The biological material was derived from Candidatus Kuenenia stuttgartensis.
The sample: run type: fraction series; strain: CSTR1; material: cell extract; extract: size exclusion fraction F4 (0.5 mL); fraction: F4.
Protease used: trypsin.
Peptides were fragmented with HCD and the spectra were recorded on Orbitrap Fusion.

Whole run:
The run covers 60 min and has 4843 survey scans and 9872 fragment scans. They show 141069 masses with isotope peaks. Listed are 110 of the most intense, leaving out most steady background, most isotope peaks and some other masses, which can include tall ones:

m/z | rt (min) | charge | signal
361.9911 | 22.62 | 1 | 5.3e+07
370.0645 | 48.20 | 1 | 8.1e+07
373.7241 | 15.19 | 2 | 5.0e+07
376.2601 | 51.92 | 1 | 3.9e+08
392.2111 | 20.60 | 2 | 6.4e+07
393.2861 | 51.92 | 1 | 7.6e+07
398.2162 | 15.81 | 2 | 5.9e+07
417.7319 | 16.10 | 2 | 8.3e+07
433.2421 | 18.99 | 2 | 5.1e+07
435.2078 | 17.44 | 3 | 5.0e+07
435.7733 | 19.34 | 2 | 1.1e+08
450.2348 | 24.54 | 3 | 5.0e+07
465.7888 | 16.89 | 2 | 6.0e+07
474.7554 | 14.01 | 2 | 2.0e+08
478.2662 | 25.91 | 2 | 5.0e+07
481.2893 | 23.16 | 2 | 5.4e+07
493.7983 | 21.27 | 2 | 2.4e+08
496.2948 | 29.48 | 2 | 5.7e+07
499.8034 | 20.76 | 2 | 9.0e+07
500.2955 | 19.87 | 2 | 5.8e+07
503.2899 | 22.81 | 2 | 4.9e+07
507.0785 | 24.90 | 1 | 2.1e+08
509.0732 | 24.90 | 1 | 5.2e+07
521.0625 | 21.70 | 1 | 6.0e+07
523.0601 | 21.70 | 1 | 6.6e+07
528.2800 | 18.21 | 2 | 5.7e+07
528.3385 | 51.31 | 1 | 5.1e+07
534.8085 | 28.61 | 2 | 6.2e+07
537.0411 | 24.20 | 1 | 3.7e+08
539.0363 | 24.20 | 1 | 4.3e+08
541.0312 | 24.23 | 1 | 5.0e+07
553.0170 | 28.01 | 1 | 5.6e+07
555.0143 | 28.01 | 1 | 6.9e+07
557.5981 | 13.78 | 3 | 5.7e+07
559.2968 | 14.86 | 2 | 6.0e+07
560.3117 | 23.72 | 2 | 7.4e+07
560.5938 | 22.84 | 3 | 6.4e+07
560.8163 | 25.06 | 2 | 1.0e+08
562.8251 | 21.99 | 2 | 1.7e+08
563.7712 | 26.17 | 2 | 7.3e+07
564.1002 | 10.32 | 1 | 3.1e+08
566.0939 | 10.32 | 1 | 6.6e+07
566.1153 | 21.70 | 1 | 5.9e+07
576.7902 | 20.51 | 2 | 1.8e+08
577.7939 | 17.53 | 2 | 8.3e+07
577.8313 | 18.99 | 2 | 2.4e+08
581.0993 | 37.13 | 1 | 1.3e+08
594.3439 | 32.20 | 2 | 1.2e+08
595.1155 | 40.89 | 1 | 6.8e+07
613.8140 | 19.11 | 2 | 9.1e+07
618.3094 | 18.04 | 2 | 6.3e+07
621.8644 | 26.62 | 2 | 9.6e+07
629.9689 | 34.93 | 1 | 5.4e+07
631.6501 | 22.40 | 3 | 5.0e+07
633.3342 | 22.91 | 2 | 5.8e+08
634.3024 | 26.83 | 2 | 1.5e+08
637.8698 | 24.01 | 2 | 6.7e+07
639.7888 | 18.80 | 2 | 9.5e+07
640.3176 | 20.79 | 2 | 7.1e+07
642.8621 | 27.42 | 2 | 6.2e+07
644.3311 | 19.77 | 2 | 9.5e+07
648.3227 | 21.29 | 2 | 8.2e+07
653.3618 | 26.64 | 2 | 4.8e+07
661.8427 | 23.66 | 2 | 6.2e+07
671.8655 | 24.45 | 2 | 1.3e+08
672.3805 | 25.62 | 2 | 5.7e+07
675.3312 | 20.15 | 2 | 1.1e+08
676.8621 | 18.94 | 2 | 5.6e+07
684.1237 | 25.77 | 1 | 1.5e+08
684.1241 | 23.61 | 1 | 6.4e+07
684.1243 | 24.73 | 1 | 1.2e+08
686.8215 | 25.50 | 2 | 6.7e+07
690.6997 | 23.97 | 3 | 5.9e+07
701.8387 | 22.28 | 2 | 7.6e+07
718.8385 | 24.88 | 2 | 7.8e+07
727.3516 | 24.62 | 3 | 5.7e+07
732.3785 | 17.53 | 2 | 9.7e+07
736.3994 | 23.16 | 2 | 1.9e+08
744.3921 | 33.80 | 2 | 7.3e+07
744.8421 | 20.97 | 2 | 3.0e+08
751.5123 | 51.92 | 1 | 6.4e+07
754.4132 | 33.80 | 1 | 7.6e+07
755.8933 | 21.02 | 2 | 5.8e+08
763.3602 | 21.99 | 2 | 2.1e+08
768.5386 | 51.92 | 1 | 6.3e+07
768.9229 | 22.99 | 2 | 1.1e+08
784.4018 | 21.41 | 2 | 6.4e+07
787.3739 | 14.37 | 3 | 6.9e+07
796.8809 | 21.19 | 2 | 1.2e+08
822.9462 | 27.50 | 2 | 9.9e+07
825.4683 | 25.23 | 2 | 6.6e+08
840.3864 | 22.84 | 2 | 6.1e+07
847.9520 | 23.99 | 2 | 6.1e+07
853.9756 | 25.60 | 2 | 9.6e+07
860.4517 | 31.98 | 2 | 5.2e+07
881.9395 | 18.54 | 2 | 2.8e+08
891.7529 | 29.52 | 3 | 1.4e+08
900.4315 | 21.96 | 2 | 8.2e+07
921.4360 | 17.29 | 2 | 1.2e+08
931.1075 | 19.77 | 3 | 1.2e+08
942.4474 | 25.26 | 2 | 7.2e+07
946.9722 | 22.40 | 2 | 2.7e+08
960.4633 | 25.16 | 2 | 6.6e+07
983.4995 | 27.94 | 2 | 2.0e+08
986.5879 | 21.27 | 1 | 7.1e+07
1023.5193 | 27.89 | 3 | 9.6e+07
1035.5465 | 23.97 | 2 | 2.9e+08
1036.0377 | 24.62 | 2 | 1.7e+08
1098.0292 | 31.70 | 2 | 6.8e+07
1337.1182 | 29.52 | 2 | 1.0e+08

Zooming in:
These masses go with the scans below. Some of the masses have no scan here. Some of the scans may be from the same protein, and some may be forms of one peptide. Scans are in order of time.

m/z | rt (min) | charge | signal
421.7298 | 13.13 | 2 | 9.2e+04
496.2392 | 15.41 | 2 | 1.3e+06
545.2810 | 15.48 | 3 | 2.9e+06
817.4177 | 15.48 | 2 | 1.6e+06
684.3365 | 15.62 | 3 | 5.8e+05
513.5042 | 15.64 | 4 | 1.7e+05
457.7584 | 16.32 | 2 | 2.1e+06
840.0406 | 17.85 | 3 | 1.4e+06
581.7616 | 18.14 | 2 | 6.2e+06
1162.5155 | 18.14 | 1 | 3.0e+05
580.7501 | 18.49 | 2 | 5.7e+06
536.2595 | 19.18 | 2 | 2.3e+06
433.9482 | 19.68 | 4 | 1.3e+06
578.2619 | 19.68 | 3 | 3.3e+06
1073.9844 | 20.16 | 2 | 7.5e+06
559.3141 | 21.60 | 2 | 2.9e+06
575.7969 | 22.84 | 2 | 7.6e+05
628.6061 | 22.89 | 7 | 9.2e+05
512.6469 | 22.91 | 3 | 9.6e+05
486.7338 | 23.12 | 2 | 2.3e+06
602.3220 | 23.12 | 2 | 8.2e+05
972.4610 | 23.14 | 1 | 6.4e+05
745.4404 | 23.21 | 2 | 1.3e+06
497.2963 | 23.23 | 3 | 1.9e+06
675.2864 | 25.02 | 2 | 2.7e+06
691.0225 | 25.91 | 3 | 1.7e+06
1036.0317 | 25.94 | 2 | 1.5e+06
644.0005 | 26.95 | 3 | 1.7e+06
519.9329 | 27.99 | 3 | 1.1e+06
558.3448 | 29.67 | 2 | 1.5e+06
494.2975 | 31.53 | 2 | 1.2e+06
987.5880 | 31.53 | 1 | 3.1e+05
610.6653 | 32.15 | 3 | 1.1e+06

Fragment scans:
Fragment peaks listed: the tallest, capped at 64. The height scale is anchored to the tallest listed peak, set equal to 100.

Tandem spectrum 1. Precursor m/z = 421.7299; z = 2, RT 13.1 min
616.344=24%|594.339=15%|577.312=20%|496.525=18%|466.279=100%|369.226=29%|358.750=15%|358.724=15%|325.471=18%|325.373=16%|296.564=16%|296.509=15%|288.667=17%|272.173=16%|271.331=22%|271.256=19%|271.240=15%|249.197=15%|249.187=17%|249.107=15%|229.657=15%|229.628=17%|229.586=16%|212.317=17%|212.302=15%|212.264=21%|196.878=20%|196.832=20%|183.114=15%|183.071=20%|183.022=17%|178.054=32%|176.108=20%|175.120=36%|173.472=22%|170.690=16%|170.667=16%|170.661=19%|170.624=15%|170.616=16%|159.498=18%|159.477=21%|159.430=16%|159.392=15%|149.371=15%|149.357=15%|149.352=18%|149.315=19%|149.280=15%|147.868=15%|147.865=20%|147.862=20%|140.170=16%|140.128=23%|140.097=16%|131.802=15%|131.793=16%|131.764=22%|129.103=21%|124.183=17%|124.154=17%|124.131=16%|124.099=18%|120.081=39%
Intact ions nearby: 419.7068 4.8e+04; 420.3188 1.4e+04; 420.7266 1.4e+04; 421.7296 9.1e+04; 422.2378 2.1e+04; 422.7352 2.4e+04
Fragment assignments: 175.120 y1 +R; 272.173 y2 +P; 369.226 y3 +P; 466.279 y4 +P; 594.339 y5 +Q; 577.312 y5-NH3; 120.081 immonium F
Putative peptide: FTQPPPR, 0.98
Protein: DNA topoisomerase 1 (topA, Q1PYZ6, Kuenenia stuttgartiensis)

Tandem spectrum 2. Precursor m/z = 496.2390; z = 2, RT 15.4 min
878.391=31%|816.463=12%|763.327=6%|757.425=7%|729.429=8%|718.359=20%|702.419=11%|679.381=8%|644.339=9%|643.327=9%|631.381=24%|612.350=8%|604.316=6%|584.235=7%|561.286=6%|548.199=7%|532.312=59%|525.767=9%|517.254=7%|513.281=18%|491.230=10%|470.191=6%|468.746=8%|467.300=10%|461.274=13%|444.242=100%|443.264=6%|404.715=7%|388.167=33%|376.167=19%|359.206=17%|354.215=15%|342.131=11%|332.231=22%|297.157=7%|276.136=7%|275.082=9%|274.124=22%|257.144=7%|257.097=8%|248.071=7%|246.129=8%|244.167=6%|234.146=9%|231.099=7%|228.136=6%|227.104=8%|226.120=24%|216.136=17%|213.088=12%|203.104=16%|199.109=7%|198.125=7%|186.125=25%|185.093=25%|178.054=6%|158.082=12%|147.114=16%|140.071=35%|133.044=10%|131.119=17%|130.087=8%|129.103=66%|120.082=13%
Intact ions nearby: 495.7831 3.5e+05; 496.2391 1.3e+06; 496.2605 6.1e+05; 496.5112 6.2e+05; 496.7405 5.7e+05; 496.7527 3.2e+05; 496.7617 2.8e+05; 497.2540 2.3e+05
Fragment assignments: 244.167 y2 +KP; 491.230 y4 +C(cam)S; 604.316 y5 +L; 718.359 y6 +N; 878.391 y7 +C(cam); 274.124 b2 +IC(cam); 388.167 b3 +N; 246.129 a2; 133.044 immonium C(cam)
Putative peptide: IC(cam)NLC(cam)SKP, 0.85
Protein: DNA topoisomerase 1 (topA, Q1PYZ6, Kuenenia stuttgartiensis)

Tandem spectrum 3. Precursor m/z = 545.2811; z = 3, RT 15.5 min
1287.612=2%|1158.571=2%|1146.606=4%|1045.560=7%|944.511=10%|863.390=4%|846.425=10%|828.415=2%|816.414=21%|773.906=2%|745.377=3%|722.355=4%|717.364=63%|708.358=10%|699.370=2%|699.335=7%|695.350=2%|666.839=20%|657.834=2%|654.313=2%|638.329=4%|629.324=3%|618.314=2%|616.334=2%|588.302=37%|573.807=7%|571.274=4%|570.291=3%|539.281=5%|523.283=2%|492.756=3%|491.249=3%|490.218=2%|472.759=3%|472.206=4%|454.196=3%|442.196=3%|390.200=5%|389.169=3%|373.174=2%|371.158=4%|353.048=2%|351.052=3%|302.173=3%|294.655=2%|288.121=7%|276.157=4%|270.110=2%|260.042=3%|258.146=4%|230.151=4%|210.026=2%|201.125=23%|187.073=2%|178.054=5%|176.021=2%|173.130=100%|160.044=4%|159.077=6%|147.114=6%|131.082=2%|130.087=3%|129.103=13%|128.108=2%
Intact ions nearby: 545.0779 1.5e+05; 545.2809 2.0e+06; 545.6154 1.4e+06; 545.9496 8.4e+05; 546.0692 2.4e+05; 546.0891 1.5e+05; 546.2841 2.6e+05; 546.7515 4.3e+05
Fragment assignments: 147.114 y1 +K; 276.157 y2 +E; 390.200 y3 +N; 491.249 y4 +T; 588.302 y5 +P; 294.655 y5(2+); 816.414 y7 +VE; 944.511 y8 +K; 472.759 y8(2+); 1045.560 y9 +T; 523.283 y9(2+); 1146.606 y10 +T; 573.807 y10(2+); 638.329 y11(2+) +E; 666.839 y12(2+) +G; 717.364 y13(2+) +T; 773.906 y14(2+) +L; 201.125 b2 +SL; 302.173 b3 +T; 129.103 y1-H2O; 130.087 y1-NH3; 258.146 y2-H2O; 373.174 y3-NH3; 570.291 y5-H2O; 699.335 y6-H2O; 629.324 y11-H2O(2+); 657.834 y12-H2O(2+); 708.358 y13-H2O(2+); 571.274 b6-H2O; 173.130 a2; 539.281 p-H2O(3+); 131.082 internal-TG-CO; 159.077 internal-TG; 187.073 internal-GE; 230.151 internal-TK; 270.110 internal-TGE-H2O; 288.121 internal-TGE; 389.169 internal-TGET; 442.196 internal-EPTN
Putative peptide: SLTGETTKVEPTNEK, 0.99
Protein: DNA topoisomerase 1 (topA, Q1PYZ6, Kuenenia stuttgartiensis)

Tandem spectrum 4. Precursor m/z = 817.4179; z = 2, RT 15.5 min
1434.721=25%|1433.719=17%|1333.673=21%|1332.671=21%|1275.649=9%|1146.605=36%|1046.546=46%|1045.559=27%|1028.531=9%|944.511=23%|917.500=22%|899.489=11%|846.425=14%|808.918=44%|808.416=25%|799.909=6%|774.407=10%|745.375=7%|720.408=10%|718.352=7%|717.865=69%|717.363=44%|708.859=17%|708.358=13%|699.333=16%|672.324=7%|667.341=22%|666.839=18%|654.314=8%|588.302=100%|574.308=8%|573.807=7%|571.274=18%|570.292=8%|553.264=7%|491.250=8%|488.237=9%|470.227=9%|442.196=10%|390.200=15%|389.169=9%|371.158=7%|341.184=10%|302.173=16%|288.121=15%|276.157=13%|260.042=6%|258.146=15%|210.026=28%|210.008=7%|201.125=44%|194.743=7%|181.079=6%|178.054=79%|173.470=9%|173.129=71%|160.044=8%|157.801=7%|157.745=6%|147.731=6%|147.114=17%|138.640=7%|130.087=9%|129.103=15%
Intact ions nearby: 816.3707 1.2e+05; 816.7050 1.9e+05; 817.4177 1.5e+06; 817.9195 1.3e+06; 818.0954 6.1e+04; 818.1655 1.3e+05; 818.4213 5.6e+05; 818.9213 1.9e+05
The same neutral mass as scan 3, in a different charge state and at about the same time. Recurring here: scan 3's y4, y5, y8, y9, y10, y10(2+), y12(2+) and y13(2+).
Fragment assignments: 147.114 y1 +K; 276.157 y2 +E; 390.200 y3 +N; 491.250 y4 +T; 588.302 y5 +P; 944.511 y8 +KVE; 1045.559 y9 +T; 1146.605 y10 +T; 573.807 y10(2+); 1275.649 y11 +E; 1332.671 y12 +G; 666.839 y12(2+); 1433.719 y13 +T; 717.363 y13(2+); 201.125 b2 +SL; 302.173 b3 +T; 488.237 b5 +GE; 917.500 b9; 1046.546 b10 +E; 129.103 y1-H2O; 130.087 y1-NH3; 258.146 y2-H2O; 570.292 y5-H2O; 699.333 y6-H2O; 708.358 y13-H2O(2+); 341.184 b4-H2O; 470.227 b5-H2O; 571.274 b6-H2O; 672.324 b7-H2O; 899.489 b9-H2O; 1028.531 b10-H2O; 173.129 a2; 808.416 p-H2O(2+); 288.121 internal-TGE; 389.169 internal-TGET; 442.196 internal-EPTN; 574.308 y10(2+) 13C; 667.341 y12(2+) 13C; 708.859 y13-H2O(2+) 13C; 717.865 y13(2+) 13C; 808.918 p-H2O(2+) 13C; 1333.673 y12 13C; 1434.721 y13 13C
Putative peptide: SLTGETTKVEPTNEK, 0.99
Protein: DNA topoisomerase 1 (topA, Q1PYZ6, Kuenenia stuttgartiensis)

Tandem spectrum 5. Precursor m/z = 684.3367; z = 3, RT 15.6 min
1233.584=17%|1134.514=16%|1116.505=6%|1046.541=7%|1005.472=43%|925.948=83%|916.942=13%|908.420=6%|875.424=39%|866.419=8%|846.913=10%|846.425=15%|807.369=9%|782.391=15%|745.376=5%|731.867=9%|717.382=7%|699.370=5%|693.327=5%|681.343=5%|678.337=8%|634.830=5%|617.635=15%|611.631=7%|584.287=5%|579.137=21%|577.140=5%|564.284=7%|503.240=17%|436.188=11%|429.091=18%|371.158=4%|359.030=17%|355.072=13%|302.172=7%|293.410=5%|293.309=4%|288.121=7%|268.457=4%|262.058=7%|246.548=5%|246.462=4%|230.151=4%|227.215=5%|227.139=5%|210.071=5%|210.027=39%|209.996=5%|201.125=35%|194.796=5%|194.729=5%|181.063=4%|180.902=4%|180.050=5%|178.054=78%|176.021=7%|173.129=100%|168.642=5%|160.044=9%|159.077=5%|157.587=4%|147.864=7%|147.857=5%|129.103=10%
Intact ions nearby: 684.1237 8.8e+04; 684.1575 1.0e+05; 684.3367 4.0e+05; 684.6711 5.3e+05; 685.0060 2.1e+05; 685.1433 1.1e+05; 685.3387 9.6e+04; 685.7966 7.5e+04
Against scan 3, the neutral mass is about 417.17 Da heavier. Recurring here: scan 3's b2 and b3. Shifted by that mass: scan 3's y1 to 564.284 (y4 here), y2 to 693.327 (y5 here), y3 to 807.369 (y6 here), y4 to 908.420 (y7 here), y5 to 1005.472 (y8 here).
Fragment assignments: 436.188 y3 +C(cam)EK; 564.284 y4 +K; 693.327 y5 +E; 807.369 y6 +N; 908.420 y7 +T; 1005.472 y8 +P; 503.240 y8(2+); 1134.514 y9 +E; 1233.584 y10 +V; 681.343 y11(2+) +K; 731.867 y12(2+) +T; 782.391 y13(2+) +T; 846.913 y14(2+) +E; 875.424 y15(2+) +G; 925.948 y16(2+) +T; 617.635 y16(3+); 201.125 b2 +SL; 302.172 b3 +T; 1046.541 b10; 129.103 y1-H2O; 1116.505 y9-H2O; 866.419 y15-H2O(2+); 916.942 y16-H2O(2+); 173.129 a2; 678.337 p-H2O(3+); 159.077 internal-TG; 230.151 internal-TK; 288.121 internal-TGE
Putative peptide: SLTGETTKVEPTNEKC(cam)EK, 0.99
Protein: DNA topoisomerase 1 (topA, Q1PYZ6, Kuenenia stuttgartiensis)

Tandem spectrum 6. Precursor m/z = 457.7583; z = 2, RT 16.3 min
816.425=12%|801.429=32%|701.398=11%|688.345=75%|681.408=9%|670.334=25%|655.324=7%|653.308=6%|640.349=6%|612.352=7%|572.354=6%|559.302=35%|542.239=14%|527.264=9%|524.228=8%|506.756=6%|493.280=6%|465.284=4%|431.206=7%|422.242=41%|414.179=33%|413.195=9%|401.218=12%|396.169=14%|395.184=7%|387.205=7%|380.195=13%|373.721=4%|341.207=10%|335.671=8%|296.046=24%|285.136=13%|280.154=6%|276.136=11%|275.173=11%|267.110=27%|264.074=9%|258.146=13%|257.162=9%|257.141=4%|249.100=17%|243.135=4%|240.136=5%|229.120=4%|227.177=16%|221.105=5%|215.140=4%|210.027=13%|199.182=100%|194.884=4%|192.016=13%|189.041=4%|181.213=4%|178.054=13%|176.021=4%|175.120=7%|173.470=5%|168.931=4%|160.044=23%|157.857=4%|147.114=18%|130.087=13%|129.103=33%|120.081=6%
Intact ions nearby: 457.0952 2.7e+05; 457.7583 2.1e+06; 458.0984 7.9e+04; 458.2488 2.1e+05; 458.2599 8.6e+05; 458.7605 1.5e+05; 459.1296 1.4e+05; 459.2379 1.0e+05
Fragment assignments: 147.114 y1 +K; 275.173 y2 +Q; 422.242 y3 +F; 559.302 y4 +H; 280.154 y4(2+); 688.345 y5 +E; 801.429 y6 +I; 401.218 y6(2+); 227.177 b2 +LI; 493.280 b4 +EH; 640.349 b5 +F; 129.103 y1-H2O; 130.087 y1-NH3; 257.162 y2-H2O; 258.146 y2-NH3; 670.334 y5-H2O; 335.671 y5-H2O(2+); 199.182 a2; 465.284 a4; 612.352 a5; 215.140 internal-IE-CO; 243.135 internal-IE; 249.100 internal-EH-H2O; 257.141 internal-HF-CO; 267.110 internal-EH; 276.136 internal-FQ; 285.136 internal-HF; 380.195 internal-IEH; 396.169 internal-EHF-H2O; 413.195 internal-HFQ; 414.179 internal-EHF; 527.264 internal-IEHF; 542.239 internal-EHFQ; 120.081 immonium F
Putative peptide: LIEHFQK, 0.99
Protein: DNA topoisomerase 1 (topA, Q1PYZ6, Kuenenia stuttgartiensis)

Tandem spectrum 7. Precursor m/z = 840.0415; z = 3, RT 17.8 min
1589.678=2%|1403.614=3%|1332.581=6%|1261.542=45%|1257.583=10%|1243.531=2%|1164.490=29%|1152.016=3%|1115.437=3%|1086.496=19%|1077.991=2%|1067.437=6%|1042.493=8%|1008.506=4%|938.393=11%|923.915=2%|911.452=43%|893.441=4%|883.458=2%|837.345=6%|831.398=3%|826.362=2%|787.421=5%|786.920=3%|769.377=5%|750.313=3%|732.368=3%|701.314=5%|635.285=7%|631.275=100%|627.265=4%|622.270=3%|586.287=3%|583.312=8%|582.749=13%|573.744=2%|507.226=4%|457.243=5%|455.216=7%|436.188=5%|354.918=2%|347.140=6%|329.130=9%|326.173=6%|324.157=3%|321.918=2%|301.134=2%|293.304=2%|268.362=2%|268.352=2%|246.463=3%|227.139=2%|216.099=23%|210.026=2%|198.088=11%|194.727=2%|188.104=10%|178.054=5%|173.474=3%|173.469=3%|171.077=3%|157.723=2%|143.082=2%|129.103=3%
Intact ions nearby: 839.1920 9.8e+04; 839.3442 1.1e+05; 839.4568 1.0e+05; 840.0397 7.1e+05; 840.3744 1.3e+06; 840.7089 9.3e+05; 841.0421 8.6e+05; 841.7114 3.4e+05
Fragment assignments: 436.188 y3 +C(cam)EK; 507.226 y4 +A; 635.285 y5 +Q; 750.313 y6 +D; 837.345 y7 +S; 938.393 y8 +T; 1067.437 y9 +E; 1164.490 y10 +P; 582.749 y10(2+); 1261.542 y11 +P; 631.275 y11(2+); 1332.581 y12 +A; 1403.614 y13 +A; 1589.678 y15 +GE; 923.915 y17(2+) +EK; 1086.496 y20(2+) +PLD; 1152.016 y21(2+) +M; 216.099 b2 +NT; 347.140 b3 +M; 1257.583 b12; 129.103 y1-H2O; 573.744 y10-H2O(2+); 1243.531 y11-H2O; 622.270 y11-H2O(2+); 1077.991 y20-NH3(2+); 198.088 b2-H2O; 329.130 b3-H2O; 188.104 a2; 143.082 internal-AA; 324.157 internal-PPE; 326.173 internal-PLD; 455.216 internal-PLDE; 583.312 internal-PLDEK; 627.265 internal-PPETSD
Putative peptide: NTMPLDEKGEAAPPETSDQAC(cam)EK, 0.99
Protein: DNA topoisomerase 1 (topA, Q1PYZ6, Kuenenia stuttgartiensis)

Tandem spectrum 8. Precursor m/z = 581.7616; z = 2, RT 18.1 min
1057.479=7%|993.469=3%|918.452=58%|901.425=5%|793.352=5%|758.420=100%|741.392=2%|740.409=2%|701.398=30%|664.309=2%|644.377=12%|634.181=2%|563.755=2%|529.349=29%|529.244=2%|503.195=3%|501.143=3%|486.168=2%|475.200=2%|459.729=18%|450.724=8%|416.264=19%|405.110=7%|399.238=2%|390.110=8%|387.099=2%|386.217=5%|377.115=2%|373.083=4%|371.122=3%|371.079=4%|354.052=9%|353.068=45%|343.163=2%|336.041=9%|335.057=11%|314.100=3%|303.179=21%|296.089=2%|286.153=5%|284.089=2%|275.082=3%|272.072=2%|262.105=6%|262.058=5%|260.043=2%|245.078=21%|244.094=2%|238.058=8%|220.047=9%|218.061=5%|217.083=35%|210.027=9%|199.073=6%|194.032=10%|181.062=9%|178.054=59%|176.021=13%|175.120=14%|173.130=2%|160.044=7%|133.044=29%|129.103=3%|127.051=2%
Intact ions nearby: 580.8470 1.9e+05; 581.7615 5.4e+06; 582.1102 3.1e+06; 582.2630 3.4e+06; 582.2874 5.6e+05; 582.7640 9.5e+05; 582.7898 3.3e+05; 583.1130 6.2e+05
Fragment assignments: 175.120 y1 +R; 303.179 y2 +Q; 416.264 y3 +I; 529.349 y4 +L; 644.377 y5 +D; 701.398 y6 +G; 758.420 y7 +G; 918.452 y8 +C(cam); 459.729 y8(2+); 245.078 b2 +DE; 405.110 b3 +C(cam); 634.181 b6 +GGD; 286.153 y2-NH3; 399.238 y3-NH3; 740.409 y7-H2O; 741.392 y7-NH3; 901.425 y8-NH3; 450.724 y8-H2O(2+); 387.099 b3-H2O; 501.143 b5-H2O; 217.083 a2; 377.115 a3; 218.061 internal-C(cam)G; 275.082 internal-C(cam)GG; 343.163 internal-GGDL; 390.110 internal-C(cam)GGD; 133.044 immonium C(cam)
Putative peptide: DEC(cam)GGDLIQR, 0.99
Protein: DNA topoisomerase 1 (topA, Q1PYZ6, Kuenenia stuttgartiensis)
Likely co-fragmented peptide: VASIEYDPNR, 2+, precursor 582.29. Ions: 386.217 y3; 664.309 y5; 793.352 y6; 993.469 y8

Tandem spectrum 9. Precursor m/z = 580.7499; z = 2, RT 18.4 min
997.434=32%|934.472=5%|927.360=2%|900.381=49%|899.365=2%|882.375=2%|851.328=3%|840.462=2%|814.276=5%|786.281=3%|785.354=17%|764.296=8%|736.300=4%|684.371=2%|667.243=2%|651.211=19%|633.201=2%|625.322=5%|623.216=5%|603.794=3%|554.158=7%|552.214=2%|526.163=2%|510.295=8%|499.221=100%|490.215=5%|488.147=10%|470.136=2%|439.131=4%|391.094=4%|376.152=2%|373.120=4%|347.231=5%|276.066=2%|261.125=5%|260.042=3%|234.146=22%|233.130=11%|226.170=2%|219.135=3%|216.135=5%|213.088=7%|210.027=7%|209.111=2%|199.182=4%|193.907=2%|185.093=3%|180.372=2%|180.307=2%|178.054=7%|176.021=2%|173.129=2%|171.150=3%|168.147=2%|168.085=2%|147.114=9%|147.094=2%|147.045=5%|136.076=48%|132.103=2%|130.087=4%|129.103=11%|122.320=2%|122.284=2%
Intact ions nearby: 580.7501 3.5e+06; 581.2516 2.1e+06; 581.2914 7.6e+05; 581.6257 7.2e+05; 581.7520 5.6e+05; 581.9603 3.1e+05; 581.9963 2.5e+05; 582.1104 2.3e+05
Fragment assignments: 147.114 y1 +K; 234.146 y2 +S; 347.231 y3 +I; 510.295 y4 +Y; 625.322 y5 +D; 785.354 y6 +C(cam); 900.381 y7 +D; 997.434 y8 +P; 499.221 y8(2+); 261.125 b2 +YP; 376.152 b3 +D; 651.211 b5 +C(cam)D; 814.276 b6 +Y; 927.360 b7 +I; 129.103 y1-H2O; 130.087 y1-NH3; 216.135 y2-H2O; 882.375 y7-H2O; 490.215 y8-H2O(2+); 633.201 b5-H2O; 233.130 a2; 623.216 a5; 786.281 a6; 899.365 a7; 185.093 internal-PD-CO; 213.088 internal-PD; 276.066 internal-DC(cam); 373.120 internal-PDC(cam); 391.094 internal-DC(cam)D; 439.131 internal-C(cam)DY; 488.147 internal-PDC(cam)D; 552.214 internal-C(cam)DYI; 554.158 internal-DC(cam)DY; 764.296 internal-PDC(cam)DYI; 136.076 immonium Y
Putative peptide: YPDC(cam)DYISK, 0.99
Protein: DNA topoisomerase 1 (topA, Q1PYZ6, Kuenenia stuttgartiensis)

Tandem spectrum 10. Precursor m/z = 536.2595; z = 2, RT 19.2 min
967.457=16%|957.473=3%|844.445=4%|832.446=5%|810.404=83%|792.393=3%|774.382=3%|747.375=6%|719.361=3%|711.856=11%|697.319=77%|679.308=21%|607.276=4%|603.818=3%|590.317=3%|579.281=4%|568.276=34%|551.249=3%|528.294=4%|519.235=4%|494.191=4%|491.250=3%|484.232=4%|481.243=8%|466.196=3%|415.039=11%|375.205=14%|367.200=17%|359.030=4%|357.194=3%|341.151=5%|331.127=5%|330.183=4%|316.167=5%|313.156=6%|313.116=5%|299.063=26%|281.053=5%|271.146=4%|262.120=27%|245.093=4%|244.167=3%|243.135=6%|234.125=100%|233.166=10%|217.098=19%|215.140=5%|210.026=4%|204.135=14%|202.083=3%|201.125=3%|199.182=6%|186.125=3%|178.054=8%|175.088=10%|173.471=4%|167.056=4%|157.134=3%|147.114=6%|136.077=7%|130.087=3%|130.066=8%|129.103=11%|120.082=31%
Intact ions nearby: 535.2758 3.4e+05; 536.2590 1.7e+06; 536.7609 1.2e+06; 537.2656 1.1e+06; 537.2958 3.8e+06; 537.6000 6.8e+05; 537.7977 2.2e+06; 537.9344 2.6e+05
Fragment assignments: 147.114 y1 +K; 204.135 y2 +G; 367.200 y3 +Y; 481.243 y4 +N; 568.276 y5 +S; 697.319 y6 +E; 810.404 y7 +I; 957.473 y8 +F; 262.120 b2 +NF; 375.205 b3 +I; 129.103 y1-H2O; 130.087 y1-NH3; 186.125 y2-H2O; 551.249 y5-NH3; 679.308 y6-H2O; 792.393 y7-H2O; 245.093 b2-NH3; 357.194 b3-H2O; 234.125 a2; 202.083 internal-SN; 215.140 internal-IE-CO; 243.135 internal-IE; 313.116 internal-ESN-H2O; 331.127 internal-ESN; 494.191 internal-ESNY; 120.082 immonium F; 136.077 immonium Y
Putative peptide: NFIESNYGK, 0.99
Protein: DNA topoisomerase 1 (topA, Q1PYZ6, Kuenenia stuttgartiensis)

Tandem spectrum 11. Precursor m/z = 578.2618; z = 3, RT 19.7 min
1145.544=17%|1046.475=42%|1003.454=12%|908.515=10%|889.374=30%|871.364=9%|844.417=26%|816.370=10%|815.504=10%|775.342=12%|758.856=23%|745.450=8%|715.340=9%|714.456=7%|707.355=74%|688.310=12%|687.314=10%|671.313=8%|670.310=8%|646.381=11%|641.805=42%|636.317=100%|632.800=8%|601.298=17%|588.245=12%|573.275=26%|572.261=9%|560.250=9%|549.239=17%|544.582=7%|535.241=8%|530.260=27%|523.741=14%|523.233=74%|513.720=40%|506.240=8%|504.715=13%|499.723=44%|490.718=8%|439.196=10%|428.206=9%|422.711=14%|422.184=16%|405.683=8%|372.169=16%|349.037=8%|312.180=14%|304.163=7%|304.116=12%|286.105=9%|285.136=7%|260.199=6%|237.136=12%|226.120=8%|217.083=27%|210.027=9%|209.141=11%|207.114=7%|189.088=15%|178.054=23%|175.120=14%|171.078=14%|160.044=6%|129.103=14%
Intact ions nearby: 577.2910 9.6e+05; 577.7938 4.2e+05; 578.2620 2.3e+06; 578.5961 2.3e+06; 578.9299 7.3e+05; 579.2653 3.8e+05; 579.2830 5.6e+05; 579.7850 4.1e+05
Fragment assignments: 175.120 y1 +R; 422.184 y3 +SC(cam); 523.233 y4 +T; 636.317 y5 +L; 707.355 y6 +A; 844.417 y7 +H; 422.711 y7(2+); 1046.475 y9 +SD; 523.741 y9(2+); 1145.544 y10 +V; 573.275 y10(2+); 641.805 y11(2+) +H; 715.340 y12(2+) +F; 758.856 y13(2+) +S; 506.240 y13(3+); 816.370 y14(2+) +D; 544.582 y14(3+); 217.083 b2 +TD; 304.116 b3 +S; 588.245 b5 +FH; 687.314 b6 +V; 889.374 b8 +SD; 513.720 b9(2+) +H; 549.239 b10(2+) +A; 632.800 y11-H2O(2+); 286.105 b3-H2O; 871.364 b8-H2O; 504.715 b9-H2O(2+); 189.088 a2; 560.250 a5; 572.261 p-H2O(3+); 209.141 internal-HV-CO; 237.136 internal-HV; 285.136 internal-FH; 372.169 internal-SFH; 439.196 internal-HVSD
Putative peptide: TDSFHVSDHALTSC(cam)R, 0.99
Protein: DNA topoisomerase 1 (topA, Q1PYZ6, Kuenenia stuttgartiensis)

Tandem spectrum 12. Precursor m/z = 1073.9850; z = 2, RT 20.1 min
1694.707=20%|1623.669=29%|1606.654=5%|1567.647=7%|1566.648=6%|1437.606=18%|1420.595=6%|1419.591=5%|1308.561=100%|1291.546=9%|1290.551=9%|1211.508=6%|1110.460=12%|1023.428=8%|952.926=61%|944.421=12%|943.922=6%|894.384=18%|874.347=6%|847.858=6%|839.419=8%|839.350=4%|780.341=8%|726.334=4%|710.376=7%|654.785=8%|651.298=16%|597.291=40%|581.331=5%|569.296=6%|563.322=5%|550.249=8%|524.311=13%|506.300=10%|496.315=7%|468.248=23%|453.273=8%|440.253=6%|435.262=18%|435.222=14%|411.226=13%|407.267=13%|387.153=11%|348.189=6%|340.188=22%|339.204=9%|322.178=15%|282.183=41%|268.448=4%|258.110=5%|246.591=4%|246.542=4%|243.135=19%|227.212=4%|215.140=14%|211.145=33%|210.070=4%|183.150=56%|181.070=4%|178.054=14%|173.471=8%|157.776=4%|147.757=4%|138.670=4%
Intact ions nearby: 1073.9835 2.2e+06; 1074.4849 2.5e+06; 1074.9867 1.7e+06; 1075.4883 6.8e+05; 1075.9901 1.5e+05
Fragment assignments: 348.189 y3 +SNK; 435.222 y4 +S; 550.249 y5 +D; 651.298 y6 +T; 780.341 y7 +E; 894.384 y8 +N; 1023.428 y9 +E; 1110.460 y10 +S; 1211.508 y11 +T; 1308.561 y12 +P; 654.785 y12(2+); 1437.606 y13 +E; 1566.648 y14 +E; 1623.669 y15 +G; 1694.707 y16 +A; 847.858 y16(2+); 952.926 y18(2+) +PI; 243.135 b2 +EL; 340.188 b3 +P; 453.273 b4 +I; 524.311 b5 +A; 581.331 b6 +G; 710.376 b7 +E; 839.419 b8 +E; 1290.551 y12-H2O; 1291.546 y12-NH3; 1419.591 y13-H2O; 1606.654 y15-NH3; 839.350 y16-NH3(2+); 943.922 y18-H2O(2+); 944.421 y18-NH3(2+); 322.178 b3-H2O; 435.262 b4-H2O; 506.300 b5-H2O; 563.322 b6-H2O; 215.140 a2; 496.315 a5; 183.150 internal-LP-CO; 211.145 internal-LP; 258.110 internal-AGE; 282.183 internal-PIA; 339.204 internal-PIAG; 387.153 internal-AGEE; 468.248 internal-PIAGE; 597.291 internal-PIAGEE; 1420.595 y13-H2O 13C; 1567.647 y14 13C
Putative peptide: ELPIAGEEPTSENETDSSNK, 0.99
Protein: DNA topoisomerase 1 (topA, Q1PYZ6, Kuenenia stuttgartiensis)

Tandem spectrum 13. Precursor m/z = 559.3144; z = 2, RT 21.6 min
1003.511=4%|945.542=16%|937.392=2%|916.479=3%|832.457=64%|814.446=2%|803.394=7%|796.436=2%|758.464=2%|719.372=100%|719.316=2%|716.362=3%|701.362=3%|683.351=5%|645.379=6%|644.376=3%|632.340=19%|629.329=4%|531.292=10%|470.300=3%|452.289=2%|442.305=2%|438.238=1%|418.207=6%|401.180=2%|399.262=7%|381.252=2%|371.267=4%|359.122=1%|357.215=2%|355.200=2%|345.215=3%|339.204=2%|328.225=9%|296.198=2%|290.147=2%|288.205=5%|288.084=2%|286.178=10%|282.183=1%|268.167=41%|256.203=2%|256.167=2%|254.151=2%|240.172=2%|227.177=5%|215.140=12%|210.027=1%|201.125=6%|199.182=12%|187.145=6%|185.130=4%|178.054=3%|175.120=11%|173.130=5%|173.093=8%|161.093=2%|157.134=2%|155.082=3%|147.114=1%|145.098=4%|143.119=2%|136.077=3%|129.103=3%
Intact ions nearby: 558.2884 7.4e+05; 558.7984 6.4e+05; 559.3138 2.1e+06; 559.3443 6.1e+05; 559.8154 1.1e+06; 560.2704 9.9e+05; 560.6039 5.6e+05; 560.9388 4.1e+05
Fragment assignments: 175.120 y1 +R; 290.147 y2 +D; 418.207 y3 +Q; 531.292 y4 +I; 632.340 y5 +T; 719.372 y6 +S; 832.457 y7 +I; 945.542 y8 +I; 173.093 b2 +AT; 286.178 b3 +I; 399.262 b4 +I; 401.180 y3-NH3; 701.362 y6-H2O; 814.446 y7-H2O; 155.082 b2-H2O; 268.167 b3-H2O; 381.252 b4-H2O; 145.098 a2; 371.267 a4; 173.130 internal-IS-CO; 187.145 internal-TI-CO; 199.182 internal-II-CO; 201.125 internal-IS; 215.140 internal-TI; 227.177 internal-II; 328.225 internal-TII
Putative peptide: ATIISTIQDR, 0.99
Protein: DNA topoisomerase 1 (topA, Q1PYZ6, Kuenenia stuttgartiensis)

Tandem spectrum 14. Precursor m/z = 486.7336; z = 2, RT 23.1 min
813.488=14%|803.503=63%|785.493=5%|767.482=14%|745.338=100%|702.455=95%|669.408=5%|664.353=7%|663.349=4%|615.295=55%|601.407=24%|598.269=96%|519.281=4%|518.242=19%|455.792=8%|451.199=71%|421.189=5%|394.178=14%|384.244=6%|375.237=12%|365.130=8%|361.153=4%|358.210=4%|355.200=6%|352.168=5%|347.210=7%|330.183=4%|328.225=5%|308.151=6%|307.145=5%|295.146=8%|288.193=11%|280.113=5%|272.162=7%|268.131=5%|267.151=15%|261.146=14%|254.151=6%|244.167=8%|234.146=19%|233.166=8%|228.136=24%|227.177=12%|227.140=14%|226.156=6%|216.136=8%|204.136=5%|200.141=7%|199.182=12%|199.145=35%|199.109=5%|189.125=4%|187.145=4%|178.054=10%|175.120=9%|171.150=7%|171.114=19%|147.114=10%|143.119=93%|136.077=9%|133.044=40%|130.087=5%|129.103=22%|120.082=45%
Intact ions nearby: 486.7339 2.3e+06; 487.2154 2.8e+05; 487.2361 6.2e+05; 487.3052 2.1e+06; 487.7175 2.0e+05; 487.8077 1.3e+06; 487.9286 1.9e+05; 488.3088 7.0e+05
Fragment assignments: 147.114 y1 +K; 234.146 y2 +S; 394.178 y3 +C(cam); 451.199 y4 +G; 598.269 y5 +F; 745.338 y6 +F; 228.136 b3 +GGI; 129.103 y1-H2O; 130.087 y1-NH3; 216.136 y2-H2O; 200.141 a3; 352.168 internal-FFG; 365.130 internal-FGC(cam); 120.082 immonium F; 133.044 immonium C(cam)
Putative peptide: GGIFFGC(cam)SK, 0.99
Protein: DNA topoisomerase 1 (topA, Q1PYZ6, Kuenenia stuttgartiensis)

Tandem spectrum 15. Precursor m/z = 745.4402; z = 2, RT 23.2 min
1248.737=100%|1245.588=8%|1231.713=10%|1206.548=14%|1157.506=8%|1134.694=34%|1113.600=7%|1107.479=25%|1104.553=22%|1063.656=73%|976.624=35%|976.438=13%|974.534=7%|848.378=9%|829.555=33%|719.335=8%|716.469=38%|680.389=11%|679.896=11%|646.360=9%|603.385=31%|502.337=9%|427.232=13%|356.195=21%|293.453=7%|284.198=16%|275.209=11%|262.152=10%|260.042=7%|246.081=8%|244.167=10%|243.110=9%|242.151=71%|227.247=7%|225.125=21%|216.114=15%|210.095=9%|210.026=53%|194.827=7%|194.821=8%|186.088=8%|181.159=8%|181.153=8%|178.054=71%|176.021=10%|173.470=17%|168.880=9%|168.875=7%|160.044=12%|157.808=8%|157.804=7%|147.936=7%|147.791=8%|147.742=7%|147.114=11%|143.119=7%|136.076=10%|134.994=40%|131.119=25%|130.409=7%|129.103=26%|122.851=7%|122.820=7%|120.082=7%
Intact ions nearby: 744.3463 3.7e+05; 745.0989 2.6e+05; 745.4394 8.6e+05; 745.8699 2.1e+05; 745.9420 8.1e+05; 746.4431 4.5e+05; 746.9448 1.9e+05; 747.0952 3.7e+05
Fragment assignments: 147.114 y1 +K; 275.209 y2 +K; 502.337 y4 +NI; 603.385 y5 +T; 716.469 y6 +I; 829.555 y7 +I; 976.624 y8 +F; 1063.656 y9 +S; 1134.694 y10 +A; 1248.737 y11 +N; 242.151 b2 +LQ; 356.195 b3 +N; 427.232 b4 +A; 129.103 y1-H2O; 1231.713 y11-NH3; 679.896 y12-H2O(2+); 680.389 y12-NH3(2+); 225.125 b2-NH3; 186.088 internal-NA; 243.110 internal-QN; 120.082 immonium F
Putative peptide: LQNASFIITNIKK, 0.99
Protein: DNA topoisomerase 1 (topA, Q1PYZ6, Kuenenia stuttgartiensis)

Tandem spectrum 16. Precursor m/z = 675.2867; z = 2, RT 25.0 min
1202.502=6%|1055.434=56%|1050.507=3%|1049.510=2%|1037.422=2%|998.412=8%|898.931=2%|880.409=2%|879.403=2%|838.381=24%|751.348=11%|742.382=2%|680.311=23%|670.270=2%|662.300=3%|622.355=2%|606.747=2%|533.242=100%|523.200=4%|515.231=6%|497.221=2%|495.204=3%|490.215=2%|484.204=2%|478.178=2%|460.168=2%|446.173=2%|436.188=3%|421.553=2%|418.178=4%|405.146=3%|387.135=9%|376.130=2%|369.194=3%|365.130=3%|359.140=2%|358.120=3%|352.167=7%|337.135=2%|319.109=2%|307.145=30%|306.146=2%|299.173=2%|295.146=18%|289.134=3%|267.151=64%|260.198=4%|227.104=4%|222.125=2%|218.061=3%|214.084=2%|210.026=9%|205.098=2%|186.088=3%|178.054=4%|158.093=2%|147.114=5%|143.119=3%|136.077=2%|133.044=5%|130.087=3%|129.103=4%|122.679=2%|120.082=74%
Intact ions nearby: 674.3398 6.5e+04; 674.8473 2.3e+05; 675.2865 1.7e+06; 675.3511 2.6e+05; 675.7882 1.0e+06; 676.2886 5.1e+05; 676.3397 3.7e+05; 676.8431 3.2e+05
Fragment assignments: 147.114 y1 +K; 307.145 y2 +C(cam); 436.188 y3 +E; 533.242 y4 +P; 680.311 y5 +F; 751.348 y6 +A; 838.381 y7 +S; 998.412 y8 +C(cam); 1055.434 y9 +G; 1202.502 y10 +F; 295.146 b2 +FF; 352.167 b3 +G; 670.270 b6 +C(cam)SA; 129.103 y1-H2O; 130.087 y1-NH3; 289.134 y2-H2O; 418.178 y3-H2O; 515.231 y4-H2O; 662.300 y5-H2O; 1037.422 y9-H2O; 267.151 a2; 205.098 internal-FG; 218.061 internal-GC(cam); 227.104 internal-PE; 306.146 internal-SAF; 319.109 internal-C(cam)SA; 365.130 internal-FGC(cam); 376.130 internal-GC(cam)SA; 387.135 internal-PEC(cam); 120.082 immonium F; 133.044 immonium C(cam)
Putative peptide: FFGC(cam)SAFPEC(cam)K, 0.99
Protein: DNA topoisomerase 1 (topA, Q1PYZ6, Kuenenia stuttgartiensis)

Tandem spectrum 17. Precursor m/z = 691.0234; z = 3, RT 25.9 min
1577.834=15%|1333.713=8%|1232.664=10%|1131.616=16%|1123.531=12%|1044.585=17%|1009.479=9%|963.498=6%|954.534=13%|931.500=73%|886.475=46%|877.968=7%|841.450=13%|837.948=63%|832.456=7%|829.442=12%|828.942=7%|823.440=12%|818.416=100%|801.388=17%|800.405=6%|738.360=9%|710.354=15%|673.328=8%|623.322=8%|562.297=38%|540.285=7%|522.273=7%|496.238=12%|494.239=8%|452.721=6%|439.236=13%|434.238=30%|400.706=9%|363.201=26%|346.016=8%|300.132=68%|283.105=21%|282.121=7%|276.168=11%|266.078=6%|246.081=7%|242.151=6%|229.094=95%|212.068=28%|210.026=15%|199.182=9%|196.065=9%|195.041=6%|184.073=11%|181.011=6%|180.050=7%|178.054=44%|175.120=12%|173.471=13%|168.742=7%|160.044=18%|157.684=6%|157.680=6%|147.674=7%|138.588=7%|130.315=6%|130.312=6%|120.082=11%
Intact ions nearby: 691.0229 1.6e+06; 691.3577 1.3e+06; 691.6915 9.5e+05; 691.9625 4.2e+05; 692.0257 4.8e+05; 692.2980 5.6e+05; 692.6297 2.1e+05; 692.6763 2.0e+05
Fragment assignments: 175.120 y1 +R; 276.168 y2 +T; 138.588 y2(2+); 363.201 y3 +S; 434.238 y4 +A; 562.297 y5 +Q; 818.416 y7 +QQ; 931.500 y8 +L; 1044.585 y9 +L; 1131.616 y10 +S; 1232.664 y11 +T; 1333.713 y12 +T; 1577.834 y14 +PF; 837.948 y15(2+) +P; 886.475 y16(2+) +P; 229.094 b2 +NN; 300.132 b3 +A; 494.239 b5 +PP; 738.360 b7 +PF; 673.328 y6-NH3; 800.405 y7-H2O; 801.388 y7-NH3; 400.706 y7-H2O(2+); 828.942 y15-H2O(2+); 829.442 y15-NH3(2+); 877.968 y16-NH3(2+); 212.068 b2-NH3; 282.121 b3-H2O; 283.105 b3-NH3; 1009.479 b10-H2O; 242.151 internal-LQ; 439.236 internal-PPPF; 540.285 internal-PPPFT; 120.082 immonium F
Putative peptide: NNAPPPFTTSLLQQQASTR, 0.99
Protein: DNA topoisomerase 1 (topA, Q1PYZ6, Kuenenia stuttgartiensis)

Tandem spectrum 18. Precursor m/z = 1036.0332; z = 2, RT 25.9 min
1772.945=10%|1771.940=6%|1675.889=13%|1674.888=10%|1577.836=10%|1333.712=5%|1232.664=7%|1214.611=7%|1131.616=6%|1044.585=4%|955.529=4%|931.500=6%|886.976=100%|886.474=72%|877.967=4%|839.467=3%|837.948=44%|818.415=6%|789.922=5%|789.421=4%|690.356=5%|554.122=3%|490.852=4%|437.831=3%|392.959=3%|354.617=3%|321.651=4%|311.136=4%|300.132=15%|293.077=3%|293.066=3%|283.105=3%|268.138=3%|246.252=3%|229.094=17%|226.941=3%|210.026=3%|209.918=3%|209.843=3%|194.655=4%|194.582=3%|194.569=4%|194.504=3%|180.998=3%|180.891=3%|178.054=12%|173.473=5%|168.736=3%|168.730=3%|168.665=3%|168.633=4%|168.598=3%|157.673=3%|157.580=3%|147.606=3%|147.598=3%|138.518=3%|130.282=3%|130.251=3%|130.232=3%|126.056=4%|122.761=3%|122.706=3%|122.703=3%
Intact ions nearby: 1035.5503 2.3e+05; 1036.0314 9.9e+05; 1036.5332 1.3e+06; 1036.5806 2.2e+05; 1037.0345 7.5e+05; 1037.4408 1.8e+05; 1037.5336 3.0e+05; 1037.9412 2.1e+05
The same neutral mass as scan 17, in a different charge state and at about the same time. The peaks in common include that scan's y8, y9, y10, y11, y12, y14, y15(2+) and y16(2+).
Fragment assignments: 690.356 y6; 818.415 y7 +Q; 931.500 y8 +L; 1044.585 y9 +L; 1131.616 y10 +S; 1232.664 y11 +T; 1333.712 y12 +T; 1577.836 y14 +PF; 789.421 y14(2+); 1674.888 y15 +P; 837.948 y15(2+); 1771.940 y16 +P; 886.474 y16(2+); 229.094 b2 +NN; 300.132 b3 +A; 877.967 y16-NH3(2+); 283.105 b3-NH3; 789.922 y14(2+) 13C; 886.976 y16(2+) 13C; 1675.889 y15 13C; 1772.945 y16 13C
Putative peptide: NNAPPPFTTSLLQQQASTR, 0.99
Protein: DNA topoisomerase 1 (topA, Q1PYZ6, Kuenenia stuttgartiensis)

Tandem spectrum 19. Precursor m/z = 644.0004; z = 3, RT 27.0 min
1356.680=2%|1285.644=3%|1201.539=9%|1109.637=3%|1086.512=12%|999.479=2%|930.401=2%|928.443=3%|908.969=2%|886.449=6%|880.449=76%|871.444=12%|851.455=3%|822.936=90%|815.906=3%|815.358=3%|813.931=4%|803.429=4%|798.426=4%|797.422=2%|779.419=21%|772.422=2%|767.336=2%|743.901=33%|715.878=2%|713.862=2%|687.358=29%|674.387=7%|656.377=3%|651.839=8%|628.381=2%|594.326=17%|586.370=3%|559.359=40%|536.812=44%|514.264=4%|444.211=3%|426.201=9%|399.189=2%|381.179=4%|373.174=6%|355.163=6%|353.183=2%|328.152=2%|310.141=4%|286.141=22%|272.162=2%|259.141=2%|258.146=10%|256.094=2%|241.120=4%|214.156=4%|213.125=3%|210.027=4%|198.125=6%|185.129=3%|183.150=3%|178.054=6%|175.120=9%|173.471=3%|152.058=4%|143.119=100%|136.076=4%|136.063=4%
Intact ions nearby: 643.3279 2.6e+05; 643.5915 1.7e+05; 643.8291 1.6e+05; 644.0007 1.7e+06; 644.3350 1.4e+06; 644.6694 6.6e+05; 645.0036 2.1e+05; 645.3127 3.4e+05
Fragment assignments: none
Putative peptide: none found

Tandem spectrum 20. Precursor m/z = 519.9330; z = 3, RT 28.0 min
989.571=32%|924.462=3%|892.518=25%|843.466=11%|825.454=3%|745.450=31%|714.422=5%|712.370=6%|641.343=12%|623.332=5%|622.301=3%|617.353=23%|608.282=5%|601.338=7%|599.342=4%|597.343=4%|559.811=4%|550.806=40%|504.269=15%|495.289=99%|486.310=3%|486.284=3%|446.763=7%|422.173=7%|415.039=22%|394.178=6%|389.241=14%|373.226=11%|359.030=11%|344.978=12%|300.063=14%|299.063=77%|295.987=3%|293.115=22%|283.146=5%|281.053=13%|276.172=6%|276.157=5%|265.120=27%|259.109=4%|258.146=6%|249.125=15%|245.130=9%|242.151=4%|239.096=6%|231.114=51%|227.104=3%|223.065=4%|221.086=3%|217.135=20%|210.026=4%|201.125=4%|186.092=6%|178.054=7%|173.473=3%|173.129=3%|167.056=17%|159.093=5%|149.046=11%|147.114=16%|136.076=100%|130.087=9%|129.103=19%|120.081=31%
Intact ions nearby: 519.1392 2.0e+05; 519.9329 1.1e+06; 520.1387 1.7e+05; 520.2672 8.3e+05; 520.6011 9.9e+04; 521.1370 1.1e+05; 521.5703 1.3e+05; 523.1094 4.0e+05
Fragment assignments: 147.114 y1 +K; 276.157 y2 +E; 389.241 y3 +L; 504.269 y4 +D; 617.353 y5 +I; 745.450 y6 +K; 373.226 y6(2+); 892.518 y7 +F; 446.763 y7(2+); 989.571 y8 +P; 495.289 y8(2+); 559.811 y9(2+) +E; 641.343 y10(2+) +Y; 129.103 y1-H2O; 130.087 y1-NH3; 258.146 y2-H2O; 599.342 y5-H2O; 486.284 y8-H2O(2+); 550.806 y9-H2O(2+); 259.109 b2-H2O; 422.173 b3-H2O; 249.125 a2; 217.135 internal-PF-CO; 227.104 internal-EP; 245.130 internal-PF; 265.120 internal-YE-CO; 276.172 internal-FK; 293.115 internal-YE; 486.310 internal-PFKI; 601.338 internal-PFKID; 714.422 internal-PFKIDL; 120.081 immonium F; 136.076 immonium Y
Putative peptide: EFYEPFKIDLEK, 0.99
Protein: DNA topoisomerase 1 (topA, Q1PYZ6, Kuenenia stuttgartiensis)

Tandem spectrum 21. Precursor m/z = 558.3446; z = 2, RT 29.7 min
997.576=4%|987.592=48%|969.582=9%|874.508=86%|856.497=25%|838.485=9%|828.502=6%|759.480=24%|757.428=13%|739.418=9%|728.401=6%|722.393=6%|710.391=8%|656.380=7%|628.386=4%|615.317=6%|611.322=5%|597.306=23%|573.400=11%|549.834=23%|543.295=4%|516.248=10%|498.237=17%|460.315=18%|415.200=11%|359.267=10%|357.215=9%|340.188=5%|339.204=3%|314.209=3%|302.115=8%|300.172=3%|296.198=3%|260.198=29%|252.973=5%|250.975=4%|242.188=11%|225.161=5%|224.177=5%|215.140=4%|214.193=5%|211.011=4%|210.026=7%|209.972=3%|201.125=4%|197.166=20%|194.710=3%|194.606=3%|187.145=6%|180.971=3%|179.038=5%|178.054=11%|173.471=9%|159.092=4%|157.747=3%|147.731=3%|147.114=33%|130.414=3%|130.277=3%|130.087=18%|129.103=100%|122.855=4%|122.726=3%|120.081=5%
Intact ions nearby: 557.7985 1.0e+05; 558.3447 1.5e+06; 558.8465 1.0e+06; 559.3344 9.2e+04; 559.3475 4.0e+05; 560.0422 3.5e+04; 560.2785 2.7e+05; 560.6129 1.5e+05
Fragment assignments: 147.114 y1 +K; 260.198 y2 +L; 359.267 y3 +V; 460.315 y4 +T; 573.400 y5 +L; 759.480 y6 +W; 874.508 y7 +D; 987.592 y8 +I; 242.188 b2 +KI; 357.215 b3 +D; 543.295 b4 +W; 656.380 b5 +L; 757.428 b6 +T; 856.497 b7 +V; 969.582 b8 +L; 129.103 y1-H2O; 130.087 y1-NH3; 224.177 b2-H2O; 225.161 b2-NH3; 339.204 b3-H2O; 340.188 b3-NH3; 739.418 b6-H2O; 838.485 b7-H2O; 214.193 a2; 628.386 a5; 828.502 a7; 549.834 p-NH3(2+); 187.145 internal-LT-CO; 201.125 internal-TV; 215.140 internal-LT; 296.198 internal-LTV-H2O; 300.172 internal-WL; 302.115 internal-DW; 314.209 internal-LTV; 415.200 internal-IDW; 516.248 internal-DWLT; 159.092 immonium W
Putative peptide: KIDWLTVLK, 0.99
Protein: DNA topoisomerase 1 (topA, Q1PYZ6, Kuenenia stuttgartiensis)

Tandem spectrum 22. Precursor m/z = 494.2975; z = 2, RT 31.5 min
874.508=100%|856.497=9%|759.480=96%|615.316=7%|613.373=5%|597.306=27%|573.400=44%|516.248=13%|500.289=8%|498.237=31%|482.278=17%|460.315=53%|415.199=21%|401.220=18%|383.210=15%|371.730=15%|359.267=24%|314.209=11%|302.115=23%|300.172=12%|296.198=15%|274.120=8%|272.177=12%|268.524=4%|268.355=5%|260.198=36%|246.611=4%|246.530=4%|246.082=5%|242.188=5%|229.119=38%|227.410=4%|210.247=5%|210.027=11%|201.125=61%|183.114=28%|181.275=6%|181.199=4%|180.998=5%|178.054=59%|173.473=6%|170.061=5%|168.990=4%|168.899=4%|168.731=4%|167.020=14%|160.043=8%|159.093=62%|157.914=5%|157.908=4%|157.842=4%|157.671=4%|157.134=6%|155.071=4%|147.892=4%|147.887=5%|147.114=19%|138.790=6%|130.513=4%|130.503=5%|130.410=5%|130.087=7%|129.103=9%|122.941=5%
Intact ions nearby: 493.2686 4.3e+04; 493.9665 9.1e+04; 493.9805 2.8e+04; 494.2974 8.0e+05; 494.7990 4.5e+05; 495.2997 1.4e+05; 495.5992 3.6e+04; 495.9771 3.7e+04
Relative to scan 21, the neutral mass is about 128.09 Da lighter. Recurring here: that scan's y1, y2, y3, y4, y5, y6 and y7. Moved by the same mass: scan 21's b3 to 229.119 (b2 here), b4 to 415.199 (b3 here).
Fragment assignments: 147.114 y1 +K; 260.198 y2 +L; 359.267 y3 +V; 460.315 y4 +T; 573.400 y5 +L; 759.480 y6 +W; 874.508 y7 +D; 229.119 b2 +ID; 415.199 b3 +W; 129.103 y1-H2O; 130.087 y1-NH3; 242.188 y2-H2O; 371.730 y6-NH3(2+); 856.497 y7-H2O; 201.125 a2; 272.177 internal-WL-CO; 274.120 internal-DW-CO; 296.198 internal-LTV-H2O; 300.172 internal-WL; 302.115 internal-DW; 314.209 internal-LTV; 383.210 internal-WLT-H2O; 401.220 internal-WLT; 500.289 internal-WLTV; 516.248 internal-DWLT; 159.093 immonium W
Putative peptide: IDWLTVLK, 0.99
Protein: DNA topoisomerase 1 (topA, Q1PYZ6, Kuenenia stuttgartiensis)

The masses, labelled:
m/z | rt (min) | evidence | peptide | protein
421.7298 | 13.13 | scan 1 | FTQPPPR | topA
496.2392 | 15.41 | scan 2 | IC(cam)NLC(cam)SKP | topA
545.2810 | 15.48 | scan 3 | SLTGETTKVEPTNEK | topA
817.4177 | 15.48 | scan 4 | SLTGETTKVEPTNEK | topA
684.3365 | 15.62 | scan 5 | SLTGETTKVEPTNEKC(cam)EK | topA
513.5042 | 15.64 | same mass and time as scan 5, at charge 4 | SLTGETTKVEPTNEKC(cam)EK | topA
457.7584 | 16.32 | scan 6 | LIEHFQK | topA
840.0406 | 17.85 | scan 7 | NTMPLDEKGEAAPPETSDQAC(cam)EK | topA
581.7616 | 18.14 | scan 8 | DEC(cam)GGDLIQR | topA
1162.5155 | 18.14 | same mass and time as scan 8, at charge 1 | DEC(cam)GGDLIQR | topA
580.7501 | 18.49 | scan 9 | YPDC(cam)DYISK | topA
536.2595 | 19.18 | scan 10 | NFIESNYGK | topA
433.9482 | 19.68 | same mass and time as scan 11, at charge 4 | TDSFHVSDHALTSC(cam)R | topA
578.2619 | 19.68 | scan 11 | TDSFHVSDHALTSC(cam)R | topA
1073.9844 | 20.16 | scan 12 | ELPIAGEEPTSENETDSSNK | topA
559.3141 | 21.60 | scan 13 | ATIISTIQDR | topA
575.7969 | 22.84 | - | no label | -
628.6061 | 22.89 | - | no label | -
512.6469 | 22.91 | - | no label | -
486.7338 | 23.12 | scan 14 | GGIFFGC(cam)SK | topA
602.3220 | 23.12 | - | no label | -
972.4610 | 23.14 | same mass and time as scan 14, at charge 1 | GGIFFGC(cam)SK | topA
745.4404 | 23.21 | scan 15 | LQNASFIITNIKK | topA
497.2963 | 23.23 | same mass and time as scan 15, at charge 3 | LQNASFIITNIKK | topA
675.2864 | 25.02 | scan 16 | FFGC(cam)SAFPEC(cam)K | topA
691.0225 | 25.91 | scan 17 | NNAPPPFTTSLLQQQASTR | topA
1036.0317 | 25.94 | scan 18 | NNAPPPFTTSLLQQQASTR | topA
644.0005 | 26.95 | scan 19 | no label | -
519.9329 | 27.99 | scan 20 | EFYEPFKIDLEK | topA
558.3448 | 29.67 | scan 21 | KIDWLTVLK | topA
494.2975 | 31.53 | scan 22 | IDWLTVLK | topA
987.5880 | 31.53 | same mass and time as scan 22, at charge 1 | IDWLTVLK | topA
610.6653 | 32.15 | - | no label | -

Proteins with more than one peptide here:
- Scans 1, 2, 3, 4, 5, 6, 7, 8, 9, 10, 11, 12, 13, 14, 15, 16, 17, 18, 20, 21 and 22: 19 peptides of DNA topoisomerase 1 (topA, Q1PYZ6, Kuenenia stuttgartiensis). These scans cover residues 242-254, 259-277, 312-335, 461-467, 489-498, 521-527, 548-568, 586-593, 604-637, 666-683, 722-731 and 736-773 of its 773 residues.